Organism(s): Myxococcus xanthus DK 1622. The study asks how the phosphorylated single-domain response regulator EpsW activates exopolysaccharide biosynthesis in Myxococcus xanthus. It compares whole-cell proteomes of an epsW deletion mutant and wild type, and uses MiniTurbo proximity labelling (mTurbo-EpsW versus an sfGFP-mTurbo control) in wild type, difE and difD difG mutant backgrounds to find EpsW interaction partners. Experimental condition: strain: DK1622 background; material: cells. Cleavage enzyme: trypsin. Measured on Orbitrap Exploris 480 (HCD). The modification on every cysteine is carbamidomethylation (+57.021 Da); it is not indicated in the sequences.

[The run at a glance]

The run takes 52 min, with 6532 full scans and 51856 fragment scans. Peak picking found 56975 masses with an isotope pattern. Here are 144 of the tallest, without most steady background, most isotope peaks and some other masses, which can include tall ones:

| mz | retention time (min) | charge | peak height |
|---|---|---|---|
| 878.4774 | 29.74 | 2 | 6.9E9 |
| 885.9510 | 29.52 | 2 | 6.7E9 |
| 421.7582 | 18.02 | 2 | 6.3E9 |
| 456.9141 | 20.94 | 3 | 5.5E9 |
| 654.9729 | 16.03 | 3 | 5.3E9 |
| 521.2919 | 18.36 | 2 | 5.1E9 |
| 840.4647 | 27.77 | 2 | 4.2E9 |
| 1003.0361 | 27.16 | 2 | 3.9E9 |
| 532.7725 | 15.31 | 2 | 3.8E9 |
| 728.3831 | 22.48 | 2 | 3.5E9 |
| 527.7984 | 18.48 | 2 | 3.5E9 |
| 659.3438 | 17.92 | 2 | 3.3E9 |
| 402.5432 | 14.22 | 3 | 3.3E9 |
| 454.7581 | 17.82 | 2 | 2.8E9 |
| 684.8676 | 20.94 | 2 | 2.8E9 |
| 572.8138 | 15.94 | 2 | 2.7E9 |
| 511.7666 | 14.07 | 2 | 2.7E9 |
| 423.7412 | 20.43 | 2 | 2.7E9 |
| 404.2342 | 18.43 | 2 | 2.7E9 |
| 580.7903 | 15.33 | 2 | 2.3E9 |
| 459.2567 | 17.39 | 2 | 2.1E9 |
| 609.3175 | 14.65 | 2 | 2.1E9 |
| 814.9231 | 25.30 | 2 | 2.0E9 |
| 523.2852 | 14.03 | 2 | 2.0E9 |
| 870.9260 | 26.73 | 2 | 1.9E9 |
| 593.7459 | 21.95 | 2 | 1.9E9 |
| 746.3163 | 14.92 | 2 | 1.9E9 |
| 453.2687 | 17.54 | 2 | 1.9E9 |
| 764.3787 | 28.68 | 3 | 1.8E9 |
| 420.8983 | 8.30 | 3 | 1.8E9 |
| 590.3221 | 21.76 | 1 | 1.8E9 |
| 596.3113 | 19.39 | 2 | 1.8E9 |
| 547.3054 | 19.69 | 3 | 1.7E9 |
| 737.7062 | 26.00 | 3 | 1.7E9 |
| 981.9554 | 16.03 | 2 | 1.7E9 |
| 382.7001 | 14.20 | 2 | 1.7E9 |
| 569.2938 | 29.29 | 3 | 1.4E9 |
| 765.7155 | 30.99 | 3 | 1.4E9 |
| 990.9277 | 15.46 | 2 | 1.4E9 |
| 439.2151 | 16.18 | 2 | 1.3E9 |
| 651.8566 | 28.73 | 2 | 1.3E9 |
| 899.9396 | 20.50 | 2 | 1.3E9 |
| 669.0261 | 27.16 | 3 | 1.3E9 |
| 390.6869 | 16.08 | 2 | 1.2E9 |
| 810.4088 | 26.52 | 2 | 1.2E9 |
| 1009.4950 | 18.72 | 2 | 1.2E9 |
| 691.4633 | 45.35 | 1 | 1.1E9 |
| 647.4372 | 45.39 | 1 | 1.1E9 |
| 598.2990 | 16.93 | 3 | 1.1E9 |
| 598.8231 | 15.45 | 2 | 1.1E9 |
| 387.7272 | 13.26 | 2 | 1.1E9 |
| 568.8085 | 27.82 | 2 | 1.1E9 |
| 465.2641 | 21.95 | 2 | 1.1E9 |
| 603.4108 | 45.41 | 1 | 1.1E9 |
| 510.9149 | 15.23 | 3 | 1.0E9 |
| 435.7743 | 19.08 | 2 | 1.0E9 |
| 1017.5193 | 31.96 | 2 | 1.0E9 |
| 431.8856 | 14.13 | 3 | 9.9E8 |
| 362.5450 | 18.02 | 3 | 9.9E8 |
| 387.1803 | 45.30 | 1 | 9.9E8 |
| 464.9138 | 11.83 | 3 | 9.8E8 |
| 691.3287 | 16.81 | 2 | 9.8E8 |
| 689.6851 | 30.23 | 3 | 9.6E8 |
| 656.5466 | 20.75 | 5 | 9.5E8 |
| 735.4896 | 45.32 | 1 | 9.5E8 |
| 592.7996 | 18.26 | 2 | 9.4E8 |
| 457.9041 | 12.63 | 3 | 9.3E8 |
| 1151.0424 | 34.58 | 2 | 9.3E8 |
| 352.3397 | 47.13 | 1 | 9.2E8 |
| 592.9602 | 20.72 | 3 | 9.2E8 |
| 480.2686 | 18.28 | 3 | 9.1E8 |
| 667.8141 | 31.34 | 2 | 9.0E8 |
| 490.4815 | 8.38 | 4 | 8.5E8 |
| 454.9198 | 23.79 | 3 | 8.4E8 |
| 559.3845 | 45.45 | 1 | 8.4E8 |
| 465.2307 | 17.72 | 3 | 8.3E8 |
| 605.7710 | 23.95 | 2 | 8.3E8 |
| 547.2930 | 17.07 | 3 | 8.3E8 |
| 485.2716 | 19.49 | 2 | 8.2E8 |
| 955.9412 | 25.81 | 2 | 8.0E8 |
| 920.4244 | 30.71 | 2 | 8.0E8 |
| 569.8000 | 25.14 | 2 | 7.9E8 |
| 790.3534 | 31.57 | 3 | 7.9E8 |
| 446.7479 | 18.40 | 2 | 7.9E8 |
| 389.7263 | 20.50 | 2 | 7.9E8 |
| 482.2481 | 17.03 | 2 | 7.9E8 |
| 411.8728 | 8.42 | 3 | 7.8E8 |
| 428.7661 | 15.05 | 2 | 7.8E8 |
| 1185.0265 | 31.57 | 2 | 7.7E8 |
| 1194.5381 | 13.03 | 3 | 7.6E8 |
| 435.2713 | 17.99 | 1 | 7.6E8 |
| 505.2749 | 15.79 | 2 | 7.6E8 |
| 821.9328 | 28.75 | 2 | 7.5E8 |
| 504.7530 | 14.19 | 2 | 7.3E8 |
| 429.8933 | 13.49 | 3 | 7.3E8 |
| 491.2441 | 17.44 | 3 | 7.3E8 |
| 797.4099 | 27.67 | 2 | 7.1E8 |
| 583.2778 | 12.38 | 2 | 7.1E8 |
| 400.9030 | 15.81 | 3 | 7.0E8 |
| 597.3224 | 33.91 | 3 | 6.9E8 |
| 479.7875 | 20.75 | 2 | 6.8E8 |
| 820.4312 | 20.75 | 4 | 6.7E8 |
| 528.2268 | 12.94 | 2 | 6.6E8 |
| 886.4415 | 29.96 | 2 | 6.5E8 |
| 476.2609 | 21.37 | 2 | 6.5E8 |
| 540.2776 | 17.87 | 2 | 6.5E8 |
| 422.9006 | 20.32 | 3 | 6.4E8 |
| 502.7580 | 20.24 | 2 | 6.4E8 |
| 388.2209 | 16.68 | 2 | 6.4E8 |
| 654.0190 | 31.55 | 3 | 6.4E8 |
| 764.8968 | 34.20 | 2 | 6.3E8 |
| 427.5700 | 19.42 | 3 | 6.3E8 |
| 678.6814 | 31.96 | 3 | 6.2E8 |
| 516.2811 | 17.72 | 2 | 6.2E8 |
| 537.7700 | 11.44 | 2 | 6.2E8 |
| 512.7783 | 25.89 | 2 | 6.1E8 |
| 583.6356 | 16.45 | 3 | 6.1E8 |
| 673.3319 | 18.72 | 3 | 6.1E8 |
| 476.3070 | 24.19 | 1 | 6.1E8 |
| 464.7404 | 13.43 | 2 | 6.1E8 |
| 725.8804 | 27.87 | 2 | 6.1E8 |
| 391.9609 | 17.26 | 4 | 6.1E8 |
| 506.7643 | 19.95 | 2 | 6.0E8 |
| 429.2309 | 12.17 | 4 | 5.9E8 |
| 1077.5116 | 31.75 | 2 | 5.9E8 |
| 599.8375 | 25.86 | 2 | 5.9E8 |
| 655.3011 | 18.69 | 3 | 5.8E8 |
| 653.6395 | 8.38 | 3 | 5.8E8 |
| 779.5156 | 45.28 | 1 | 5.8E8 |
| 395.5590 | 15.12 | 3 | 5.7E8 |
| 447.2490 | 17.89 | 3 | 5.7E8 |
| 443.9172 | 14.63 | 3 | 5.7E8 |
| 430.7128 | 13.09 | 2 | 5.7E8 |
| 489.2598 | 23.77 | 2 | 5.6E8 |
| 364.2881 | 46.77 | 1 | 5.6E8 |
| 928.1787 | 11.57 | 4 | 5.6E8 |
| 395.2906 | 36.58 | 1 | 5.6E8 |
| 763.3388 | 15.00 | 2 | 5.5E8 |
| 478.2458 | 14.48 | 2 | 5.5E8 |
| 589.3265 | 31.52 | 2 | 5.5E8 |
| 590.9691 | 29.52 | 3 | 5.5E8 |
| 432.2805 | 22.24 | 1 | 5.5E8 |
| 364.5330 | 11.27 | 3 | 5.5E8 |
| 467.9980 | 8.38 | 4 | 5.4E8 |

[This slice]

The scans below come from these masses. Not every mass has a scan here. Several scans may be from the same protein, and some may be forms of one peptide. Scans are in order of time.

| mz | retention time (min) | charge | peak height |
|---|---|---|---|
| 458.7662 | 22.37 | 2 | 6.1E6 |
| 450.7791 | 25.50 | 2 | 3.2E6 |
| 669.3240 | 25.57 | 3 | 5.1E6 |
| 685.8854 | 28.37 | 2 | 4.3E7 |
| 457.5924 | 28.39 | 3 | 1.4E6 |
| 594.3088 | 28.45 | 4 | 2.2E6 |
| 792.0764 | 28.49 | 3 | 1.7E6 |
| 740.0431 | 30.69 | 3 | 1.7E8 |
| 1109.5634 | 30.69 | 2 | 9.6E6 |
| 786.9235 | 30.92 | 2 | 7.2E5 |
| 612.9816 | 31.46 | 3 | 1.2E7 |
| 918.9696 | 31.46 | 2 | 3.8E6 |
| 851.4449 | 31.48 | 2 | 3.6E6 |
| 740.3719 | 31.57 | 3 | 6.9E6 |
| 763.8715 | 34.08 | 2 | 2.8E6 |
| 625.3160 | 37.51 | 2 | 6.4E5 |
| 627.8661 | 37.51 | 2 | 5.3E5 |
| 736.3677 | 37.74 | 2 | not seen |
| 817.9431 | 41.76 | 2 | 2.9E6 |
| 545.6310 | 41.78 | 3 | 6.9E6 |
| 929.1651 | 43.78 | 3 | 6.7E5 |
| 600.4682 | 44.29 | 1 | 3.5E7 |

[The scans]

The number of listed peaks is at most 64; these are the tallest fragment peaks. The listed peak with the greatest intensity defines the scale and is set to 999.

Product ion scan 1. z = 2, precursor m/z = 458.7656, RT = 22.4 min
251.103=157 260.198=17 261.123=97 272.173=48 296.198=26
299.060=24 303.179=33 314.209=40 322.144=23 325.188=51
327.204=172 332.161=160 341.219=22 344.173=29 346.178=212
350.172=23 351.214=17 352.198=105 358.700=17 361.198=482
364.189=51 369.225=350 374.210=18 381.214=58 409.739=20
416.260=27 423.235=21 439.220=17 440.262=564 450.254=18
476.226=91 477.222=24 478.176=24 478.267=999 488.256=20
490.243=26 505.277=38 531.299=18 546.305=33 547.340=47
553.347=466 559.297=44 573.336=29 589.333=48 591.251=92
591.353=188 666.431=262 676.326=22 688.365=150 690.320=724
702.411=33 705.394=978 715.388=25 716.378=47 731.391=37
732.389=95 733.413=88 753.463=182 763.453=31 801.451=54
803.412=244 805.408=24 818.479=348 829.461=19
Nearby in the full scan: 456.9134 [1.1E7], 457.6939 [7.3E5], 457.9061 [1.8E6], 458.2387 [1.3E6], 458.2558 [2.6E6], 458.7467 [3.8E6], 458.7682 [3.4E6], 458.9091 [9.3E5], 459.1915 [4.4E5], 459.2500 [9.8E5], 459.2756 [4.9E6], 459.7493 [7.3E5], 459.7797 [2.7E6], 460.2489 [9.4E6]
Peptide matches:
  YSLLAPPR (confident)
From: 2-oxoisovalerate dehydrogenase complex, E1 component, beta subunit (MXAN_4565, Q1D3P0)
Fragment matches:
- b2, 251.103
- y2, 272.173
- int SLL-H2O, 296.198
- int SLL, 314.209
- b3-H2O, 346.178
- y3-H2O, 351.214
- y3-NH3, 352.198
- b3, 364.189
- y3, 369.225
- y4-NH3, 423.235
- y4, 440.262
- p-NH3++, 450.254
- y5, 553.347
- y6, 666.431
- y7, 753.463

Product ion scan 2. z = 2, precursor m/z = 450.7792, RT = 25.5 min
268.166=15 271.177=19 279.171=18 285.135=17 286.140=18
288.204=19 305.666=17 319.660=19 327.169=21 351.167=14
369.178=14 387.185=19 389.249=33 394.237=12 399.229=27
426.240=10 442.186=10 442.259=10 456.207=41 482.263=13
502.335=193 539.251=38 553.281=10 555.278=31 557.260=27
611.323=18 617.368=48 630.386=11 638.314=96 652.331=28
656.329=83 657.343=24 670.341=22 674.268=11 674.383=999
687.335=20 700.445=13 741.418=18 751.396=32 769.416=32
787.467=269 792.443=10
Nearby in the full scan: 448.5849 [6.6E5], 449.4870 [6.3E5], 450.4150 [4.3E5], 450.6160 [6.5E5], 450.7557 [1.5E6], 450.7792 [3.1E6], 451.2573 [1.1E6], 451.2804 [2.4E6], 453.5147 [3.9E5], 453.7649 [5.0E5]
Peptide matches:
  LLGDLTIR (confident)
From: YceI-like family protein (MXAN_4543, Q1D3R2)
Fragment matches:
- y2-NH3, 271.177
- int LGD, 286.140
- y2, 288.204
- int GDLT, 387.185
- y3, 389.249
- y7++, 394.237
- b4, 399.229
- p-NH3++, 442.259
- y4, 502.335
- y5, 617.368
- y6, 674.383
- y7, 787.467

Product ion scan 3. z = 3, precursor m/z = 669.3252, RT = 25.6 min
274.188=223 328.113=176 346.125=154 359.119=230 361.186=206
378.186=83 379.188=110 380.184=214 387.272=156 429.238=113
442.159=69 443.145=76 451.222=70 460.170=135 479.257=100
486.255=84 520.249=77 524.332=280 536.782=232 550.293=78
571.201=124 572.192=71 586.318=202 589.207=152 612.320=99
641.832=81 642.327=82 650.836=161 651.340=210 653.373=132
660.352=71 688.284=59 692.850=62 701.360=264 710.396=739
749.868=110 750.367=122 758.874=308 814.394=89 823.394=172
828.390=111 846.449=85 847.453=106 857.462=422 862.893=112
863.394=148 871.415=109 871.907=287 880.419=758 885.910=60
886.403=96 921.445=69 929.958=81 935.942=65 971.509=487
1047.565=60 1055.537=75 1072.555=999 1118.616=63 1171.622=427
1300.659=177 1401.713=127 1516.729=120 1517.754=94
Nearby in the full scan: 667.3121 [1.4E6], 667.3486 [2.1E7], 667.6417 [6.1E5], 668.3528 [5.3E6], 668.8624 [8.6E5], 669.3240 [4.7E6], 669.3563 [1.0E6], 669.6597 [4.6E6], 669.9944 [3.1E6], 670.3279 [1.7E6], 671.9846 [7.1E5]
Peptide matches:
  FVNEDTEVTNFGEHLVR (confident)
From: 2-oxoisovalerate dehydrogenase complex, E1 component, beta subunit (MXAN_4565, Q1D3P0)
Fragment matches:
- y2, 274.188
- int EDT-H2O, 328.113
- int EDT, 346.125
- int NED, 359.119
- b3, 361.186
- y3, 387.272
- y7++, 429.238
- int NEDT, 460.170
- y8++, 486.255
- y4, 524.332
- y9++, 536.782
- y10++, 586.318
- y11-H2O++, 641.832
- y11-NH3++, 642.327
- y11++, 650.836
- y11++ isotope, 651.340
- y5, 653.373
- y12-NH3++, 692.850
- y12++, 701.360
- y6, 710.396
- y13-H2O++, 749.868
- y13-NH3++, 750.367
- y13++, 758.874
- y14-H2O++, 814.394
- y14++, 823.394
- y7, 857.462
- y15-H2O++, 871.415
- y15-NH3++, 871.907
- y15++, 880.419
- y16-NH3++, 921.445
- y16++, 929.958
- y8, 971.509
- y9-NH3, 1055.537
- y9, 1072.555
- y10, 1171.622
- y11, 1300.659
- y12, 1401.713
- y13, 1516.729

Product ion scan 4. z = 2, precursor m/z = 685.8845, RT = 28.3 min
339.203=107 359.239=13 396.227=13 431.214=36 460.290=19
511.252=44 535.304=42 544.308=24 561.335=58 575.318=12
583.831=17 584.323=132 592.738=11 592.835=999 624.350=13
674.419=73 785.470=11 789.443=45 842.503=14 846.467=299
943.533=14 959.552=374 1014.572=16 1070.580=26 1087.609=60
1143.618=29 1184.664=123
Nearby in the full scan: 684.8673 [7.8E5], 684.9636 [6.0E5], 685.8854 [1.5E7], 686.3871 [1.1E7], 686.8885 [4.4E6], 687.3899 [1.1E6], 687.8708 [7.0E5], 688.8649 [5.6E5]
Peptide matches:
  SVPQLGDITTAIR (confident)
From: 2-oxoisovalerate dehydrogenase complex, E1 component, beta subunit (MXAN_4565, Q1D3P0)
Fragment matches:
- int PQL, 339.203
- y3, 359.239
- int PQLG, 396.227
- int DITT, 431.214
- y4, 460.290
- int PQLGD, 511.252
- y10-H2O++, 535.304
- y10++, 544.308
- y5, 561.335
- y11-H2O++, 583.831
- y11-NH3++, 584.323
- y11++, 592.835
- y6, 674.419
- y7, 789.443
- y8, 846.467
- y9, 959.552
- y10-NH3, 1070.580
- y10, 1087.609
- y11, 1184.664

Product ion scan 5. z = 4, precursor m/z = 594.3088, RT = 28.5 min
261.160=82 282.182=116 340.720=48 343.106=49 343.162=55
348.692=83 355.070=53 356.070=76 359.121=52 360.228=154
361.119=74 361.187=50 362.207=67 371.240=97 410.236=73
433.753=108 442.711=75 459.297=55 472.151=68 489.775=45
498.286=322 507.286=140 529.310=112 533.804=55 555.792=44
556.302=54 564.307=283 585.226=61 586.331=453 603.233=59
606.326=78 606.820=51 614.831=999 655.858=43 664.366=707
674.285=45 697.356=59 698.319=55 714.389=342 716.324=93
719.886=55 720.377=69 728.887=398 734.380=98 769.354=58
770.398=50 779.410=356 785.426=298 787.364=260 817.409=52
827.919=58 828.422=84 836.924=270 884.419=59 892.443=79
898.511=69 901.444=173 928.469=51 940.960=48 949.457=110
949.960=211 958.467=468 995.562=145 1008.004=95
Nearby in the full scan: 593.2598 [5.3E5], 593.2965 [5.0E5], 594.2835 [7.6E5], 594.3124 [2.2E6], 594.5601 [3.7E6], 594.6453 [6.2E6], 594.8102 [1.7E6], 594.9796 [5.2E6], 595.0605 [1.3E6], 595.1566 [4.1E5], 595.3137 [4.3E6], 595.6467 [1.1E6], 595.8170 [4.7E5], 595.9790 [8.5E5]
Peptide matches:
  VLFVNEDTEVTNFGEHLVRR (confident)
From: 2-oxoisovalerate dehydrogenase complex, E1 component, beta subunit (MXAN_4565, Q1D3P0)
Fragment matches:
- int LF, 261.160
- y5++, 340.720
- int VNE, 343.162
- int NED, 359.121
- b3, 360.228
- int FVN, 361.187
- y7++, 433.753
- b4, 459.297
- y8-H2O++, 498.286
- y8++, 507.286
- y9-NH3++, 555.792
- y9++, 564.307
- y10++, 614.831
- y11-NH3++, 655.858
- y11++, 664.366
- y12-H2O++, 719.886
- y12-NH3++, 720.377
- y12++, 728.887
- y13-H2O++, 770.398
- y13++, 779.410
- b7, 817.409
- y14-H2O++, 827.919
- y14-H2O++ isotope, 828.422
- y14++, 836.924
- y15-H2O++, 892.443
- y15++, 901.444
- y16-H2O++, 949.457
- y16-NH3++, 949.960
- y16++, 958.467
- y8-H2O, 995.562
- y17++, 1008.004
Apparently also in the isolation window: ECAELLAPLAQGGTPVR/3 at m/z 594.65, with b3 361.119, y3 371.240, y5 529.310, y6 586.331, y7 714.389, b6 716.324, y8 785.426, b7 787.364, b8 884.419, y9 898.511

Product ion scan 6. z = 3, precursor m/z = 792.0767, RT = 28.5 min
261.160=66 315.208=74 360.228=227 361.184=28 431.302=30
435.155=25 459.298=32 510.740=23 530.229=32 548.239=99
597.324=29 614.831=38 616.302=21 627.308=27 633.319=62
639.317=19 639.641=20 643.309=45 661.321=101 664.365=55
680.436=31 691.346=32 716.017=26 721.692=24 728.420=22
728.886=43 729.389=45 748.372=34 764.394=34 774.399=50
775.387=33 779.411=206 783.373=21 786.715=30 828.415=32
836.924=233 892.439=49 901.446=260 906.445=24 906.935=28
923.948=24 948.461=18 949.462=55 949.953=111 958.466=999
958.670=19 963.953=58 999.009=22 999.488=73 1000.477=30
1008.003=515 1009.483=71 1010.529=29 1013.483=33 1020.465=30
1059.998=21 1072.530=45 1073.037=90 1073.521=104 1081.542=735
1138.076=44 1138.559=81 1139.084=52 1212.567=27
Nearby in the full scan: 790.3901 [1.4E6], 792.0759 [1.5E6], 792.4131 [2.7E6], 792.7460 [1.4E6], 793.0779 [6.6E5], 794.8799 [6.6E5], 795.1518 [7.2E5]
Same neutral mass as scan 5, at another charge and at about the same time. Shared peaks include scan 5's y10++, y11++, y12++, y13++, y14++, y15++, y16++ and y17++.
Peptide matches:
  VLFVNEDTEVTNFGEHLVRR (confident)
From: 2-oxoisovalerate dehydrogenase complex, E1 component, beta subunit (MXAN_4565, Q1D3P0)
Fragment matches:
- int LF, 261.160
- b3, 360.228
- a4, 431.302
- b4, 459.298
- y10++, 614.831
- y11++, 664.365
- y5, 680.436
- y12++, 728.886
- y12++ isotope, 729.389
- y13++, 779.411
- y14-NH3++, 828.415
- y14++, 836.924
- y15-H2O++, 892.439
- y15++, 901.446
- y16-H2O++, 949.462
- y16-NH3++, 949.953
- y16++, 958.466
- y17-NH3++, 999.488
- y17++, 1008.003
- y18-H2O++, 1072.530
- y18-H2O++ isotope, 1073.037
- y18++, 1081.542
- y19++, 1138.076

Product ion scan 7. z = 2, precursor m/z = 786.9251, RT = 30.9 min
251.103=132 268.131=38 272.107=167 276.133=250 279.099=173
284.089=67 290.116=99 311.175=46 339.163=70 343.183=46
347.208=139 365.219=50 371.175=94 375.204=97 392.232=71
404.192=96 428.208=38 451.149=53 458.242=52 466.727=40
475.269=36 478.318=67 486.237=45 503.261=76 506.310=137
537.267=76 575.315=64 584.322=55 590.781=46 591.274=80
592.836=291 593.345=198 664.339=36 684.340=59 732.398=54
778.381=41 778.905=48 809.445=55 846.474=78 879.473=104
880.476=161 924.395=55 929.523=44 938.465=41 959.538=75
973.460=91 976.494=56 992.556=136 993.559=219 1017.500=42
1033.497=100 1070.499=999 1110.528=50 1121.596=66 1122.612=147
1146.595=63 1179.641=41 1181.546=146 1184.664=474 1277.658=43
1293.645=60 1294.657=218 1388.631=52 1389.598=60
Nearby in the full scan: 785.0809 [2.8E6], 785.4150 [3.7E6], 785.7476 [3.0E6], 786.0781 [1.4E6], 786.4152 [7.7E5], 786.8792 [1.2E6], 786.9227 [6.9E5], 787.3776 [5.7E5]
Against scan 4, this peptide measures about 202.08 Da heavier. The peaks in common include that scan's y8, y9, y11 and y11++.
Peptide matches:
  MASVPQLGDITTAIR (probable)
From: 2-oxoisovalerate dehydrogenase complex, E1 component, beta subunit (MXAN_4565, Q1D3P0)
Fragment matches:
- b3-H2O, 272.107
- b3, 290.116
- b4-H2O, 371.175
- a5, 458.242
- b5, 486.237
- y11-NH3++, 584.322
- y11++, 592.836
- y8, 846.474
- y9, 959.538
- y11, 1184.664

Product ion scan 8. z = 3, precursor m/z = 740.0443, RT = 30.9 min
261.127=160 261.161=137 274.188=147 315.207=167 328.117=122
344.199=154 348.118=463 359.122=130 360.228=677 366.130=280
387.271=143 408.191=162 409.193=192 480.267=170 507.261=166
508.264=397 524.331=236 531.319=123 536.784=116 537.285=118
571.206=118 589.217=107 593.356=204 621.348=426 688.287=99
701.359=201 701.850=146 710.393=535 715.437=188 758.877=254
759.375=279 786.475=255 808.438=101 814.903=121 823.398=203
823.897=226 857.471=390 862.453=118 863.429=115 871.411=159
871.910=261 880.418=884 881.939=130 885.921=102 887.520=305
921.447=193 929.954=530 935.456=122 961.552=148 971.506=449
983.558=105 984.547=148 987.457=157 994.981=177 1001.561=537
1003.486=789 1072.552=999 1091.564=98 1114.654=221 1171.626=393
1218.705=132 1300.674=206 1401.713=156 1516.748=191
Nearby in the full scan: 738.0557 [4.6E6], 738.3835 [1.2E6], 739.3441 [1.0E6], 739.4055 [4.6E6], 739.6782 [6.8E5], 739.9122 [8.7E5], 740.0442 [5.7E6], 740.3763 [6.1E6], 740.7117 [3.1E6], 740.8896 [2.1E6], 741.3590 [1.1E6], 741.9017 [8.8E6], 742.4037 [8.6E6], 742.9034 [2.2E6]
Relative to scan 5, the neutral mass is about 156.10 Da lighter. The peaks in common include scan 5's b3. Moved by the same mass, divided by the ion's charge: that scan's y10++ to 536.784 (y9++ here), y13++ to 701.359 (y12++ here), y14++ to 758.877 (y13++ here), y15++ to 823.398 (y14++ here), y16++ to 880.418 (y15++ here).
Peptide matches:
  VLFVNEDTEVTNFGEHLVR (confident)
From: 2-oxoisovalerate dehydrogenase complex, E1 component, beta subunit (MXAN_4565, Q1D3P0)
Fragment matches:
- int LF, 261.161
- y2, 274.188
- int NED, 359.122
- b3, 360.228
- y3, 387.271
- y4, 524.331
- y9++, 536.784
- y9++ isotope, 537.285
- y12++, 701.359
- y6, 710.393
- y13++, 758.877
- y13++ isotope, 759.375
- y14++, 823.398
- y14++ isotope, 823.897
- y7, 857.471
- y15-H2O++, 871.411
- y15-NH3++, 871.910
- y15++, 880.418
- y16-NH3++, 921.447
- y16++, 929.954
- y8, 971.506
- y17-NH3++, 994.981
- y17++, 1003.486
- y9, 1072.552
- y10, 1171.626
- y11, 1300.674
- y12, 1401.713
- y13, 1516.748

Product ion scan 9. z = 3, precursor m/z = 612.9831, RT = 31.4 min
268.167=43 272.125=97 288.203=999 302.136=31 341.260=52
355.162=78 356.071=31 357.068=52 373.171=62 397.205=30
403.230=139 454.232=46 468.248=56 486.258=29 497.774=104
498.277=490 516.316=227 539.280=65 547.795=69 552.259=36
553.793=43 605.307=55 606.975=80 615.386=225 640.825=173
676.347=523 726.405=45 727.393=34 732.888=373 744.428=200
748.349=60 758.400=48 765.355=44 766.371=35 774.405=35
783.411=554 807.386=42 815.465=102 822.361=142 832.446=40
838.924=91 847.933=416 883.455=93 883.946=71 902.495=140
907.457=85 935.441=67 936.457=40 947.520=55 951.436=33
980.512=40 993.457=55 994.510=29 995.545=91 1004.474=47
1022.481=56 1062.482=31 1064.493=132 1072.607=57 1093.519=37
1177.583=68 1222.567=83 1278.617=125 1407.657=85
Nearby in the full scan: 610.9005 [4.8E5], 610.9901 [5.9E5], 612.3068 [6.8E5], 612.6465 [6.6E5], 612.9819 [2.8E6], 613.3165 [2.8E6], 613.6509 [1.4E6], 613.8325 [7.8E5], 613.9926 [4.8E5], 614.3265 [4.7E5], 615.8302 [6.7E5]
Peptide matches:
  AAETLAADGISAEVIDLR with a sodium ion in place of a proton (+21.982 Da) (unlocalised) (probable)
From: 2-oxoisovalerate dehydrogenase complex, E1 component, beta subunit (MXAN_4565, Q1D3P0)
Fragment matches:
- b3, 272.125
- y2, 288.203
- int AET, 302.136
- b4-H2O, 355.162
- b4, 373.171
- y3, 403.230
- b5-H2O, 468.248
- b5, 486.258
- y4, 516.316
- b6-H2O, 539.280
- y11++, 605.307
- p-H2O+++, 606.975
- y5, 615.386
- y12++, 640.825
- y13++, 676.347
- y6-NH3, 727.393
- y14++, 732.888
- y6, 744.428
- y15-H2O++, 774.405
- y15++, 783.411
- y7, 815.465
- b9, 822.361
- y16-H2O++, 838.924
- y16++, 847.933
- y17++, 883.455
- y8, 902.495
- a10, 907.457
- b10, 935.441
- b11-H2O, 1004.474
- b11, 1022.481
- y10, 1072.607
- b12, 1093.519
- b13, 1222.567

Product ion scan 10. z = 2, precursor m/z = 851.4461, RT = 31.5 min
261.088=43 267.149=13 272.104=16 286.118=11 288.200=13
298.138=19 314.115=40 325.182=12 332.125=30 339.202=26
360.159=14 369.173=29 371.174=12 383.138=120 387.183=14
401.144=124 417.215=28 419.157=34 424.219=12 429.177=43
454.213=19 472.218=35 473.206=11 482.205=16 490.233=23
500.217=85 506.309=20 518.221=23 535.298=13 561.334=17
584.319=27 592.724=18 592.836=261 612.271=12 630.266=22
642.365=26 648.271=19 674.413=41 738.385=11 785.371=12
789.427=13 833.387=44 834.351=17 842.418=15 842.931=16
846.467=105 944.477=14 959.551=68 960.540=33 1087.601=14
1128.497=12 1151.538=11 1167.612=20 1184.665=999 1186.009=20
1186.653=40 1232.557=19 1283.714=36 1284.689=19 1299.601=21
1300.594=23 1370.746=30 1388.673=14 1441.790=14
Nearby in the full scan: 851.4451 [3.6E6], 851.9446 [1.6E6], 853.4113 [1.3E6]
Relative to scan 7, this peptide measures about 129.04 Da heavier. The peaks in common include that scan's y8, y9, y11 and y11++. Shifted by that mass: that scan's b3 to 419.157 (b4 here).
Peptide matches:
  EMASVPQLGDITTAIR (confident)
From: 2-oxoisovalerate dehydrogenase complex, E1 component, beta subunit (MXAN_4565, Q1D3P0)
Fragment matches:
- b2, 261.088
- y2, 288.200
- b3-H2O, 314.115
- int VPQ, 325.182
- b3, 332.125
- int PQL, 339.202
- int GDIT, 387.183
- b4-H2O, 401.144
- b4, 419.157
- b5-H2O, 500.217
- b5, 518.221
- y10-H2O++, 535.298
- y5, 561.334
- y11-NH3++, 584.319
- y11++, 592.836
- y12++, 642.365
- y6, 674.413
- y7, 789.427
- p-H2O++, 842.418
- p-NH3++, 842.931
- y8, 846.467
- y9, 959.551
- y10, 1087.601
- y11-NH3, 1167.612
- y11, 1184.665
- y12, 1283.714
- y13, 1370.746
- y14, 1441.790

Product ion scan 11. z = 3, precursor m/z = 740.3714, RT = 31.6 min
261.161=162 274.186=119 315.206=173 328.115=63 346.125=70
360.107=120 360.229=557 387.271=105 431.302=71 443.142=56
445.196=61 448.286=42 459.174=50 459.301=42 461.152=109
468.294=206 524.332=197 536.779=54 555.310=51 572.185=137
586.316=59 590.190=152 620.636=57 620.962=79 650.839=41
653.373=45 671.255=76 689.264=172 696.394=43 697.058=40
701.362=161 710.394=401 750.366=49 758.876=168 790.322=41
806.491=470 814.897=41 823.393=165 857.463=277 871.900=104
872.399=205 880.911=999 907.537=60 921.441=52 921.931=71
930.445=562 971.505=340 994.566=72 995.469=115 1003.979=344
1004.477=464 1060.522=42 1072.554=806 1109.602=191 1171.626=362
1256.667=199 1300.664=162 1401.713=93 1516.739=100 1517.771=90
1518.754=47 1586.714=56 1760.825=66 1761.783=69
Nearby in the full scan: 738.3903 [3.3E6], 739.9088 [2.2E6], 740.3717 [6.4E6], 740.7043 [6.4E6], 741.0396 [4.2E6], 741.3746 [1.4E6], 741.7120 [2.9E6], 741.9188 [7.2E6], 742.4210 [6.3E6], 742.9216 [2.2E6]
Relative to scan 8, this peptide measures about 0.98 Da heavier. Recurring here: that scan's y9++, y10, y11, y12, y12++, y13, y13++ and y14++. Moved by the same mass, divided by the ion's charge: that scan's y15++ to 880.911, y16++ to 930.445, y17++ to 1003.979.
Peptide matches:
  VLFVN[+0.9840]EDTEVTNFGEHLVR (confident)
From: 2-oxoisovalerate dehydrogenase complex, E1 component, beta subunit (MXAN_4565, Q1D3P0)
Fragment matches:
- int LF, 261.161
- y2, 274.186
- int EDT-H2O, 328.115
- int EDT, 346.125
- int N[+0.9840]ED, 360.107
- b3, 360.229
- y3, 387.271
- a4, 431.302
- int DTEV, 445.196
- int VN[+0.9840]ED, 459.174
- b4, 459.301
- int N[+0.9840]EDT, 461.152
- y4, 524.332
- y9++, 536.779
- y10++, 586.316
- y11++, 650.839
- y5, 653.373
- y12++, 701.362
- y6, 710.394
- y13-NH3++, 750.366
- y13++, 758.876
- y14++, 823.393
- y7, 857.463
- y15-H2O++, 871.900
- y15-NH3++, 872.399
- y15++, 880.911
- y16-H2O++, 921.441
- y16-NH3++, 921.931
- y16++, 930.445
- y8, 971.505
- y17-NH3++, 995.469
- y17++, 1003.979
- y17++ isotope, 1004.477
- y18++, 1060.522
- y9, 1072.554
- y10, 1171.626
- y11, 1300.664
- y12, 1401.713
- y13, 1516.739
- y15, 1760.825

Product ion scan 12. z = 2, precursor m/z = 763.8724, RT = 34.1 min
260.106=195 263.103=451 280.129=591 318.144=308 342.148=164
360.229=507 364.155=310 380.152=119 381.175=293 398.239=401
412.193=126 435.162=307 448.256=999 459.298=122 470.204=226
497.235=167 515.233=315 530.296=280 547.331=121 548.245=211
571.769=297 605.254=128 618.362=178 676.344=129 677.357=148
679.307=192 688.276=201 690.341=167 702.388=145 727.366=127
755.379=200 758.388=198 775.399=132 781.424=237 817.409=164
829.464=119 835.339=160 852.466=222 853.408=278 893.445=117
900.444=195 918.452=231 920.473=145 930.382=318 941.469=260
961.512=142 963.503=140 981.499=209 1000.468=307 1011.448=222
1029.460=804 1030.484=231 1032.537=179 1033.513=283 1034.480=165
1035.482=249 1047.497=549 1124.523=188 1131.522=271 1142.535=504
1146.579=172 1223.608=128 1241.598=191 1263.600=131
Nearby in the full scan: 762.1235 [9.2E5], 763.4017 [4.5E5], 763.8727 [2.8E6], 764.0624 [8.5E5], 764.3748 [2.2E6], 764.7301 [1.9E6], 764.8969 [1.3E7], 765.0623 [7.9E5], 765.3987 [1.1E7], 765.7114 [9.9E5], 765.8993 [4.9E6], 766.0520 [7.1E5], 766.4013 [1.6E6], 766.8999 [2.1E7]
Compared with scan 8, this peptide measures about 691.38 Da lighter. The peaks in common include scan 8's b3. Moved by the same mass: that scan's y8 to 280.129 (y2 here), y9 to 381.175 (y3 here).
Peptide matches:
  VLFVNEDTEVTNF (confident)
From: 2-oxoisovalerate dehydrogenase complex, E1 component, beta subunit (MXAN_4565, Q1D3P0)
Fragment matches:
- y2-NH3, 263.103
- y2, 280.129
- b3, 360.229
- y3-NH3, 364.155
- y3, 381.175
- b4, 459.298
- b6, 702.388
- b7, 817.409
- b8-H2O, 900.444
- b8, 918.452
- b9-NH3, 1030.484
- b9, 1047.497
- b10, 1146.579

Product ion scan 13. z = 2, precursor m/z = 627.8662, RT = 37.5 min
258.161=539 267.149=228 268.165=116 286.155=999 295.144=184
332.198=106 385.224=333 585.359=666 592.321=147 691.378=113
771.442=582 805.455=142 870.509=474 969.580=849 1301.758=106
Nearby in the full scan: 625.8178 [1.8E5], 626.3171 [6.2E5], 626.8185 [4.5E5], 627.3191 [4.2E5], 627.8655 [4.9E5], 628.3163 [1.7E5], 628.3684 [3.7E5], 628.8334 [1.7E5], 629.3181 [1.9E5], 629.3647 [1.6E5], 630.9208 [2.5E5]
Peptide matches:
  VWVVWPLVEK (probable)
From: Lipoprotein (MXAN_6922, Q1CX37)
Fragment matches:
- a2, 258.161
- b2, 286.155
- b3, 385.224
- y5, 585.359
- y6, 771.442
- y7, 870.509
- y8, 969.580

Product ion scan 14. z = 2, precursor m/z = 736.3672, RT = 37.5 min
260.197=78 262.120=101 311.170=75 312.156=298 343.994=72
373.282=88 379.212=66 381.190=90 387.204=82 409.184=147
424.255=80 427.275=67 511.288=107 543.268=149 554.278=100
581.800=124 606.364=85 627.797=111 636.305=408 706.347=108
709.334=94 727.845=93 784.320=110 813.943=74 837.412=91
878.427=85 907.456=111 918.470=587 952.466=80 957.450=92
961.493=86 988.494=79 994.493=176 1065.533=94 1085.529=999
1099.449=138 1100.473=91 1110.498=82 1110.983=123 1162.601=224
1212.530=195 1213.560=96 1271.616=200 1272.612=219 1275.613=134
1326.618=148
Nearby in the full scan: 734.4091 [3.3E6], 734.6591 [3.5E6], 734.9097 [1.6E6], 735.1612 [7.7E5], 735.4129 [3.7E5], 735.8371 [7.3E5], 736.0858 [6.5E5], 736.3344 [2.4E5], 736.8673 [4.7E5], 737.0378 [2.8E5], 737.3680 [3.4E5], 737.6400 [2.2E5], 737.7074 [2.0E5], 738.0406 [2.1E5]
Peptide matches:
  SLWPYDWELIK with a sodium ion in place of a proton (+21.982 Da) (unlocalised) (probable)
From: 2-oxoisovalerate dehydrogenase complex, E1 component, beta subunit (MXAN_4565, Q1D3P0)
Fragment matches:
- y2, 260.197
- y3, 373.282
- b3, 387.204
- y8++, 543.268
- y9-NH3++, 627.797
- y9++, 636.305
- p-NH3++, 727.845
- b6, 784.320
- y7, 988.494
- y8, 1085.529
- b8, 1099.449
- b9, 1212.530
- y9, 1271.616
- y9 isotope, 1272.612

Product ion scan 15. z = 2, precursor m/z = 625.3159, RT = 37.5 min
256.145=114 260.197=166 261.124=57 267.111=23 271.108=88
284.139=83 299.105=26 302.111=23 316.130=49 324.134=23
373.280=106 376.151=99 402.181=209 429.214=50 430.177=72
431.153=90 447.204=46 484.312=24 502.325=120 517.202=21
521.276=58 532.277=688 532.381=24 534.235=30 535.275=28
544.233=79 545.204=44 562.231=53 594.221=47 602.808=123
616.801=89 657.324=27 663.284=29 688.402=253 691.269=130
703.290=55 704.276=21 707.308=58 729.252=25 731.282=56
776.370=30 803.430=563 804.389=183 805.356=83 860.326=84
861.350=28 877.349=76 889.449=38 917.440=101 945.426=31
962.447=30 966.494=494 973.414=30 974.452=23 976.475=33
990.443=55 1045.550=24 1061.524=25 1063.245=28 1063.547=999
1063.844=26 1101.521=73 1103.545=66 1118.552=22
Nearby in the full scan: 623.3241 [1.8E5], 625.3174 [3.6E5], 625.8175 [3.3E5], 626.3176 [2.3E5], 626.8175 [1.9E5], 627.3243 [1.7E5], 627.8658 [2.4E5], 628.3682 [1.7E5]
Compared with scan 14, this peptide measures about 222.10 Da lighter. The peaks in common include that scan's y2 and y3. Moved by the same mass: that scan's b6 to 562.231 (b4 here), b8 to 877.349 (b6 here), b9 to 990.443 (b7 here).
Peptide matches:
  WPYDWELIK (confident)
From: 2-oxoisovalerate dehydrogenase complex, E1 component, beta subunit (MXAN_4565, Q1D3P0)
Fragment matches:
- a2, 256.145
- y2, 260.197
- int PY, 261.124
- b2, 284.139
- int DW, 302.111
- int WE, 316.130
- y3, 373.280
- int PYD, 376.151
- int WEL, 429.214
- int DWE, 431.153
- b3, 447.204
- y4-H2O, 484.312
- y4, 502.325
- y8++, 532.277
- a4, 534.235
- b4, 562.231
- int YDWE, 594.221
- p-NH3++, 616.801
- y5, 688.402
- int PYDWE, 691.269
- y6, 803.430
- b6, 877.349
- a7, 962.447
- y7, 966.494
- b7, 990.443
- y8, 1063.547

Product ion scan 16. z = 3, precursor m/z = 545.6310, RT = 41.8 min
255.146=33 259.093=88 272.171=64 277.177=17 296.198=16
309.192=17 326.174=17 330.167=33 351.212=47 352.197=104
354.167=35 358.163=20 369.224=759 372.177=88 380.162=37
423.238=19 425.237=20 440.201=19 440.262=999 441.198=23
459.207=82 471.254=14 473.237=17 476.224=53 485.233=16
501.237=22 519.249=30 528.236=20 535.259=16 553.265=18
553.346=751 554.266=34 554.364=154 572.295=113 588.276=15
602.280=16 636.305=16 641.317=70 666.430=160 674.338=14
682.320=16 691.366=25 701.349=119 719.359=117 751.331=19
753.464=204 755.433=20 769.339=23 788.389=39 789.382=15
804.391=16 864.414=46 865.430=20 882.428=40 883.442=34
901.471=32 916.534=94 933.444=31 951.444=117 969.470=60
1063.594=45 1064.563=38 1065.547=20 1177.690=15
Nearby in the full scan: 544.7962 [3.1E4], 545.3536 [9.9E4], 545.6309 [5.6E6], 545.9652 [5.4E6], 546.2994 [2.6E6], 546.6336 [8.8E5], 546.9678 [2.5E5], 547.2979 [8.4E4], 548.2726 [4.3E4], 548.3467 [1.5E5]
Against scan 1, this peptide measures about 718.35 Da heavier. The peaks in common include that scan's y2, y3, y4, y5, y6 and y7. Moved by the same mass: scan 1's b2 to 969.470 (b8 here).
Peptide matches:
  TVEELFYSLLAPPR (confident)
From: 2-oxoisovalerate dehydrogenase complex, E1 component, beta subunit (MXAN_4565, Q1D3P0)
Fragment matches:
- y2-NH3, 255.146
- int EE, 259.093
- y2, 272.171
- y5++, 277.177
- b3, 330.167
- y3-H2O, 351.212
- y3-NH3, 352.197
- int EEL-H2O, 354.167
- int VEE, 358.163
- y3, 369.224
- int EEL, 372.177
- y4-NH3, 423.238
- y4, 440.262
- b4-H2O, 441.198
- b4, 459.207
- int EELF, 519.249
- int ELFY, 553.265
- y5, 553.346
- b5, 572.295
- y6, 666.430
- a6, 691.366
- b6-H2O, 701.349
- b6, 719.359
- y7, 753.464
- b7-H2O, 864.414
- b7, 882.428
- y8, 916.534
- b8-H2O, 951.444
- b8, 969.470
- y9, 1063.594

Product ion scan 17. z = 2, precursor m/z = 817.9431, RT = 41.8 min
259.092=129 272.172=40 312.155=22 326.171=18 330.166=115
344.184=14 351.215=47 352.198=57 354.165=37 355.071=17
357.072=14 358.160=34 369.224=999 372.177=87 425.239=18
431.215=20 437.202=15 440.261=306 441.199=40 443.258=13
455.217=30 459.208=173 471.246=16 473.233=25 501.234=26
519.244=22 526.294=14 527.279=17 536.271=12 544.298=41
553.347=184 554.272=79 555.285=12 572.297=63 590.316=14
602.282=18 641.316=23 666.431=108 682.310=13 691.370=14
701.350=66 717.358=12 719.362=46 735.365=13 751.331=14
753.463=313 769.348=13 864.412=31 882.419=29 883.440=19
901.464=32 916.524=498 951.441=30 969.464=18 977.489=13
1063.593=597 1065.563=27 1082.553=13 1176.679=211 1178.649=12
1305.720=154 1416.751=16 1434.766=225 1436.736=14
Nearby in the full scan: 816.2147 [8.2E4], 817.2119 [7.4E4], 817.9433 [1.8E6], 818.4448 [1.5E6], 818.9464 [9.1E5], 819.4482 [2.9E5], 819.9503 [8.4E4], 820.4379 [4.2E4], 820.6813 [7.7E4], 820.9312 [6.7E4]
Same neutral mass as scan 16, at another charge and at about the same time. Shared peaks include that scan's y2, y3, y4, y5, y6, y7, y8 and y9.
Peptide matches:
  TVEELFYSLLAPPR (confident)
From: 2-oxoisovalerate dehydrogenase complex, E1 component, beta subunit (MXAN_4565, Q1D3P0)
Fragment matches:
- int EE, 259.092
- y2, 272.172
- b3-H2O, 312.155
- b3, 330.166
- y3-H2O, 351.215
- y3-NH3, 352.198
- int EEL-H2O, 354.165
- int VEE, 358.160
- y3, 369.224
- int EEL, 372.177
- a4, 431.215
- y4, 440.261
- b4-H2O, 441.199
- b4, 459.208
- int VEEL, 471.246
- int EELF, 519.244
- a5, 544.298
- y5, 553.347
- b5, 572.297
- y6, 666.431
- a6, 691.370
- b6-H2O, 701.350
- b6, 719.362
- y7, 753.463
- b7-H2O, 864.412
- b7, 882.419
- y8, 916.524
- b8-H2O, 951.441
- b8, 969.464
- y9, 1063.593
- y10, 1176.679
- y11, 1305.720
- y12-H2O, 1416.751
- y12, 1434.766

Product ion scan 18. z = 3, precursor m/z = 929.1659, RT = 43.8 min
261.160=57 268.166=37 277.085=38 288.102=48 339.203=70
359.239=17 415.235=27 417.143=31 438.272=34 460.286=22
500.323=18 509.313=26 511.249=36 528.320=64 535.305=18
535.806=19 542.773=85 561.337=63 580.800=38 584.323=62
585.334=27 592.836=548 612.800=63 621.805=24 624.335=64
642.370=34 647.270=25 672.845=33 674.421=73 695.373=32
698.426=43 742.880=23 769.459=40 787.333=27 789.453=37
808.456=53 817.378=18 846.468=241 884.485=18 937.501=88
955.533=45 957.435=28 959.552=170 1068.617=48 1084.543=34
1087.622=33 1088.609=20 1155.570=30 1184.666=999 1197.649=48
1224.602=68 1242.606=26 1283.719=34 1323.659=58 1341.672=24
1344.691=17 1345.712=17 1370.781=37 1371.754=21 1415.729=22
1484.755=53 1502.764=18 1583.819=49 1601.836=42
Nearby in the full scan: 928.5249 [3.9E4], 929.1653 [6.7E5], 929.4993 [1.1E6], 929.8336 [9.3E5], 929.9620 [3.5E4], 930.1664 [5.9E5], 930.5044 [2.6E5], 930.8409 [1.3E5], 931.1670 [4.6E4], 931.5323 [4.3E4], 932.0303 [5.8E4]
Against scan 10, this peptide measures about 1083.60 Da heavier. Shared peaks include scan 10's y6, y8, y9, y10, y11, y11++, y12 and y12++. Shifted by that mass: scan 10's b2 to 1344.691 (b13 here), b3 to 1415.729 (b14 here), b4 to 1502.764 (b15 here), b5 to 1601.836 (b16 here).
Peptide matches:
  FLPGIGLADALEM[+15.9949]ASVPQLGDITTAIR (confident)
From: 2-oxoisovalerate dehydrogenase complex, E1 component, beta subunit (MXAN_4565, Q1D3P0)
Fragment matches:
- b2, 261.160
- int LPG, 268.166
- int EM[+15.9949], 277.085
- int PQL, 339.203
- y3, 359.239
- b4, 415.235
- int VPQL, 438.272
- y4, 460.286
- a5, 500.323
- int PGIGLA, 509.313
- int PQLGD, 511.249
- b5, 528.320
- y10-H2O++, 535.305
- y10-NH3++, 535.806
- y5, 561.337
- y11-NH3++, 584.323
- b6, 585.334
- y11++, 592.836
- int PQLGDI, 624.335
- y12++, 642.370
- y6, 674.421
- b7, 698.426
- b8, 769.459
- y7, 789.453
- y8, 846.468
- b9, 884.485
- b10-H2O, 937.501
- b10, 955.533
- y9, 959.552
- b11, 1068.617
- y10, 1087.622
- y11, 1184.666
- b12, 1197.649
- y12, 1283.719
- b13, 1344.691
- y13, 1370.781
- b14, 1415.729
- b15-H2O, 1484.755
- b15, 1502.764
- b16-H2O, 1583.819
- b16, 1601.836

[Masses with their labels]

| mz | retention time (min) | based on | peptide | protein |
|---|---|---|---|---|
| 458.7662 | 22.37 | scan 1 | YSLLAPPR | 2-oxoisovalerate dehydrogenase complex, E1 component, beta subunit (Q1D3P0) |
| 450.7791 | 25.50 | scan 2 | LLGDLTIR | YceI-like family protein (Q1D3R2) |
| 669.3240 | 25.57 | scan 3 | FVNEDTEVTNFGEHLVR | 2-oxoisovalerate dehydrogenase complex, E1 component, beta subunit (Q1D3P0) |
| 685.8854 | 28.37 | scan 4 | SVPQLGDITTAIR | 2-oxoisovalerate dehydrogenase complex, E1 component, beta subunit (Q1D3P0) |
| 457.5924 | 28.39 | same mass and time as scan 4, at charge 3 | SVPQLGDITTAIR | 2-oxoisovalerate dehydrogenase complex, E1 component, beta subunit (Q1D3P0) |
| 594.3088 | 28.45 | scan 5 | VLFVNEDTEVTNFGEHLVRR | 2-oxoisovalerate dehydrogenase complex, E1 component, beta subunit (Q1D3P0) |
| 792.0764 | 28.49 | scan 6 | VLFVNEDTEVTNFGEHLVRR | 2-oxoisovalerate dehydrogenase complex, E1 component, beta subunit (Q1D3P0) |
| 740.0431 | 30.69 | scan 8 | VLFVNEDTEVTNFGEHLVR | 2-oxoisovalerate dehydrogenase complex, E1 component, beta subunit (Q1D3P0) |
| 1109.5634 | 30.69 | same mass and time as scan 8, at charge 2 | VLFVNEDTEVTNFGEHLVR | 2-oxoisovalerate dehydrogenase complex, E1 component, beta subunit (Q1D3P0) |
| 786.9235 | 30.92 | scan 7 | MASVPQLGDITTAIR | 2-oxoisovalerate dehydrogenase complex, E1 component, beta subunit (Q1D3P0) |
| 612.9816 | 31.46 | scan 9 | AAETLAADGISAEVIDLR, carrying a sodium ion in place of a proton (+21.982 Da) at an undetermined site | 2-oxoisovalerate dehydrogenase complex, E1 component, beta subunit (Q1D3P0) |
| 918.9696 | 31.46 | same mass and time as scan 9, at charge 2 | AAETLAADGISAEVIDLR + a sodium ion in place of a proton (+21.982 Da) (site open) | 2-oxoisovalerate dehydrogenase complex, E1 component, beta subunit (Q1D3P0) |
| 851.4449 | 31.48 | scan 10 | EMASVPQLGDITTAIR | 2-oxoisovalerate dehydrogenase complex, E1 component, beta subunit (Q1D3P0) |
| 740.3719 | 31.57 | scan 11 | VLFVN[+0.9840]EDTEVTNFGEHLVR | 2-oxoisovalerate dehydrogenase complex, E1 component, beta subunit (Q1D3P0) |
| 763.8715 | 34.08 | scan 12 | VLFVNEDTEVTNF | 2-oxoisovalerate dehydrogenase complex, E1 component, beta subunit (Q1D3P0) |
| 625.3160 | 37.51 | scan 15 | WPYDWELIK | 2-oxoisovalerate dehydrogenase complex, E1 component, beta subunit (Q1D3P0) |
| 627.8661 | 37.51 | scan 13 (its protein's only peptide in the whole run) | VWVVWPLVEK | Lipoprotein (Q1CX37) (rests on one peptide) |
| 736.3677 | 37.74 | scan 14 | SLWPYDWELIK and a sodium ion in place of a proton (+21.982 Da), position not fixed by the fragments | 2-oxoisovalerate dehydrogenase complex, E1 component, beta subunit (Q1D3P0) |
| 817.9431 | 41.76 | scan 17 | TVEELFYSLLAPPR | 2-oxoisovalerate dehydrogenase complex, E1 component, beta subunit (Q1D3P0) |
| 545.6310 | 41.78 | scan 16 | TVEELFYSLLAPPR | 2-oxoisovalerate dehydrogenase complex, E1 component, beta subunit (Q1D3P0) |
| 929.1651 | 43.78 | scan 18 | FLPGIGLADALEM[+15.9949]ASVPQLGDITTAIR | 2-oxoisovalerate dehydrogenase complex, E1 component, beta subunit (Q1D3P0) |
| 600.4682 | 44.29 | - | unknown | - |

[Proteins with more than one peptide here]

- Scans 1, 3, 4, 5, 6, 7, 8, 9, 10, 11, 12, 14, 15, 16, 17 and 18: 13 peptides of 2-oxoisovalerate dehydrogenase complex, E1 component, beta subunit (MXAN_4565, Q1D3P0). These scans cover residues 243-271, 280-313 and 319-345 of its 352 residues.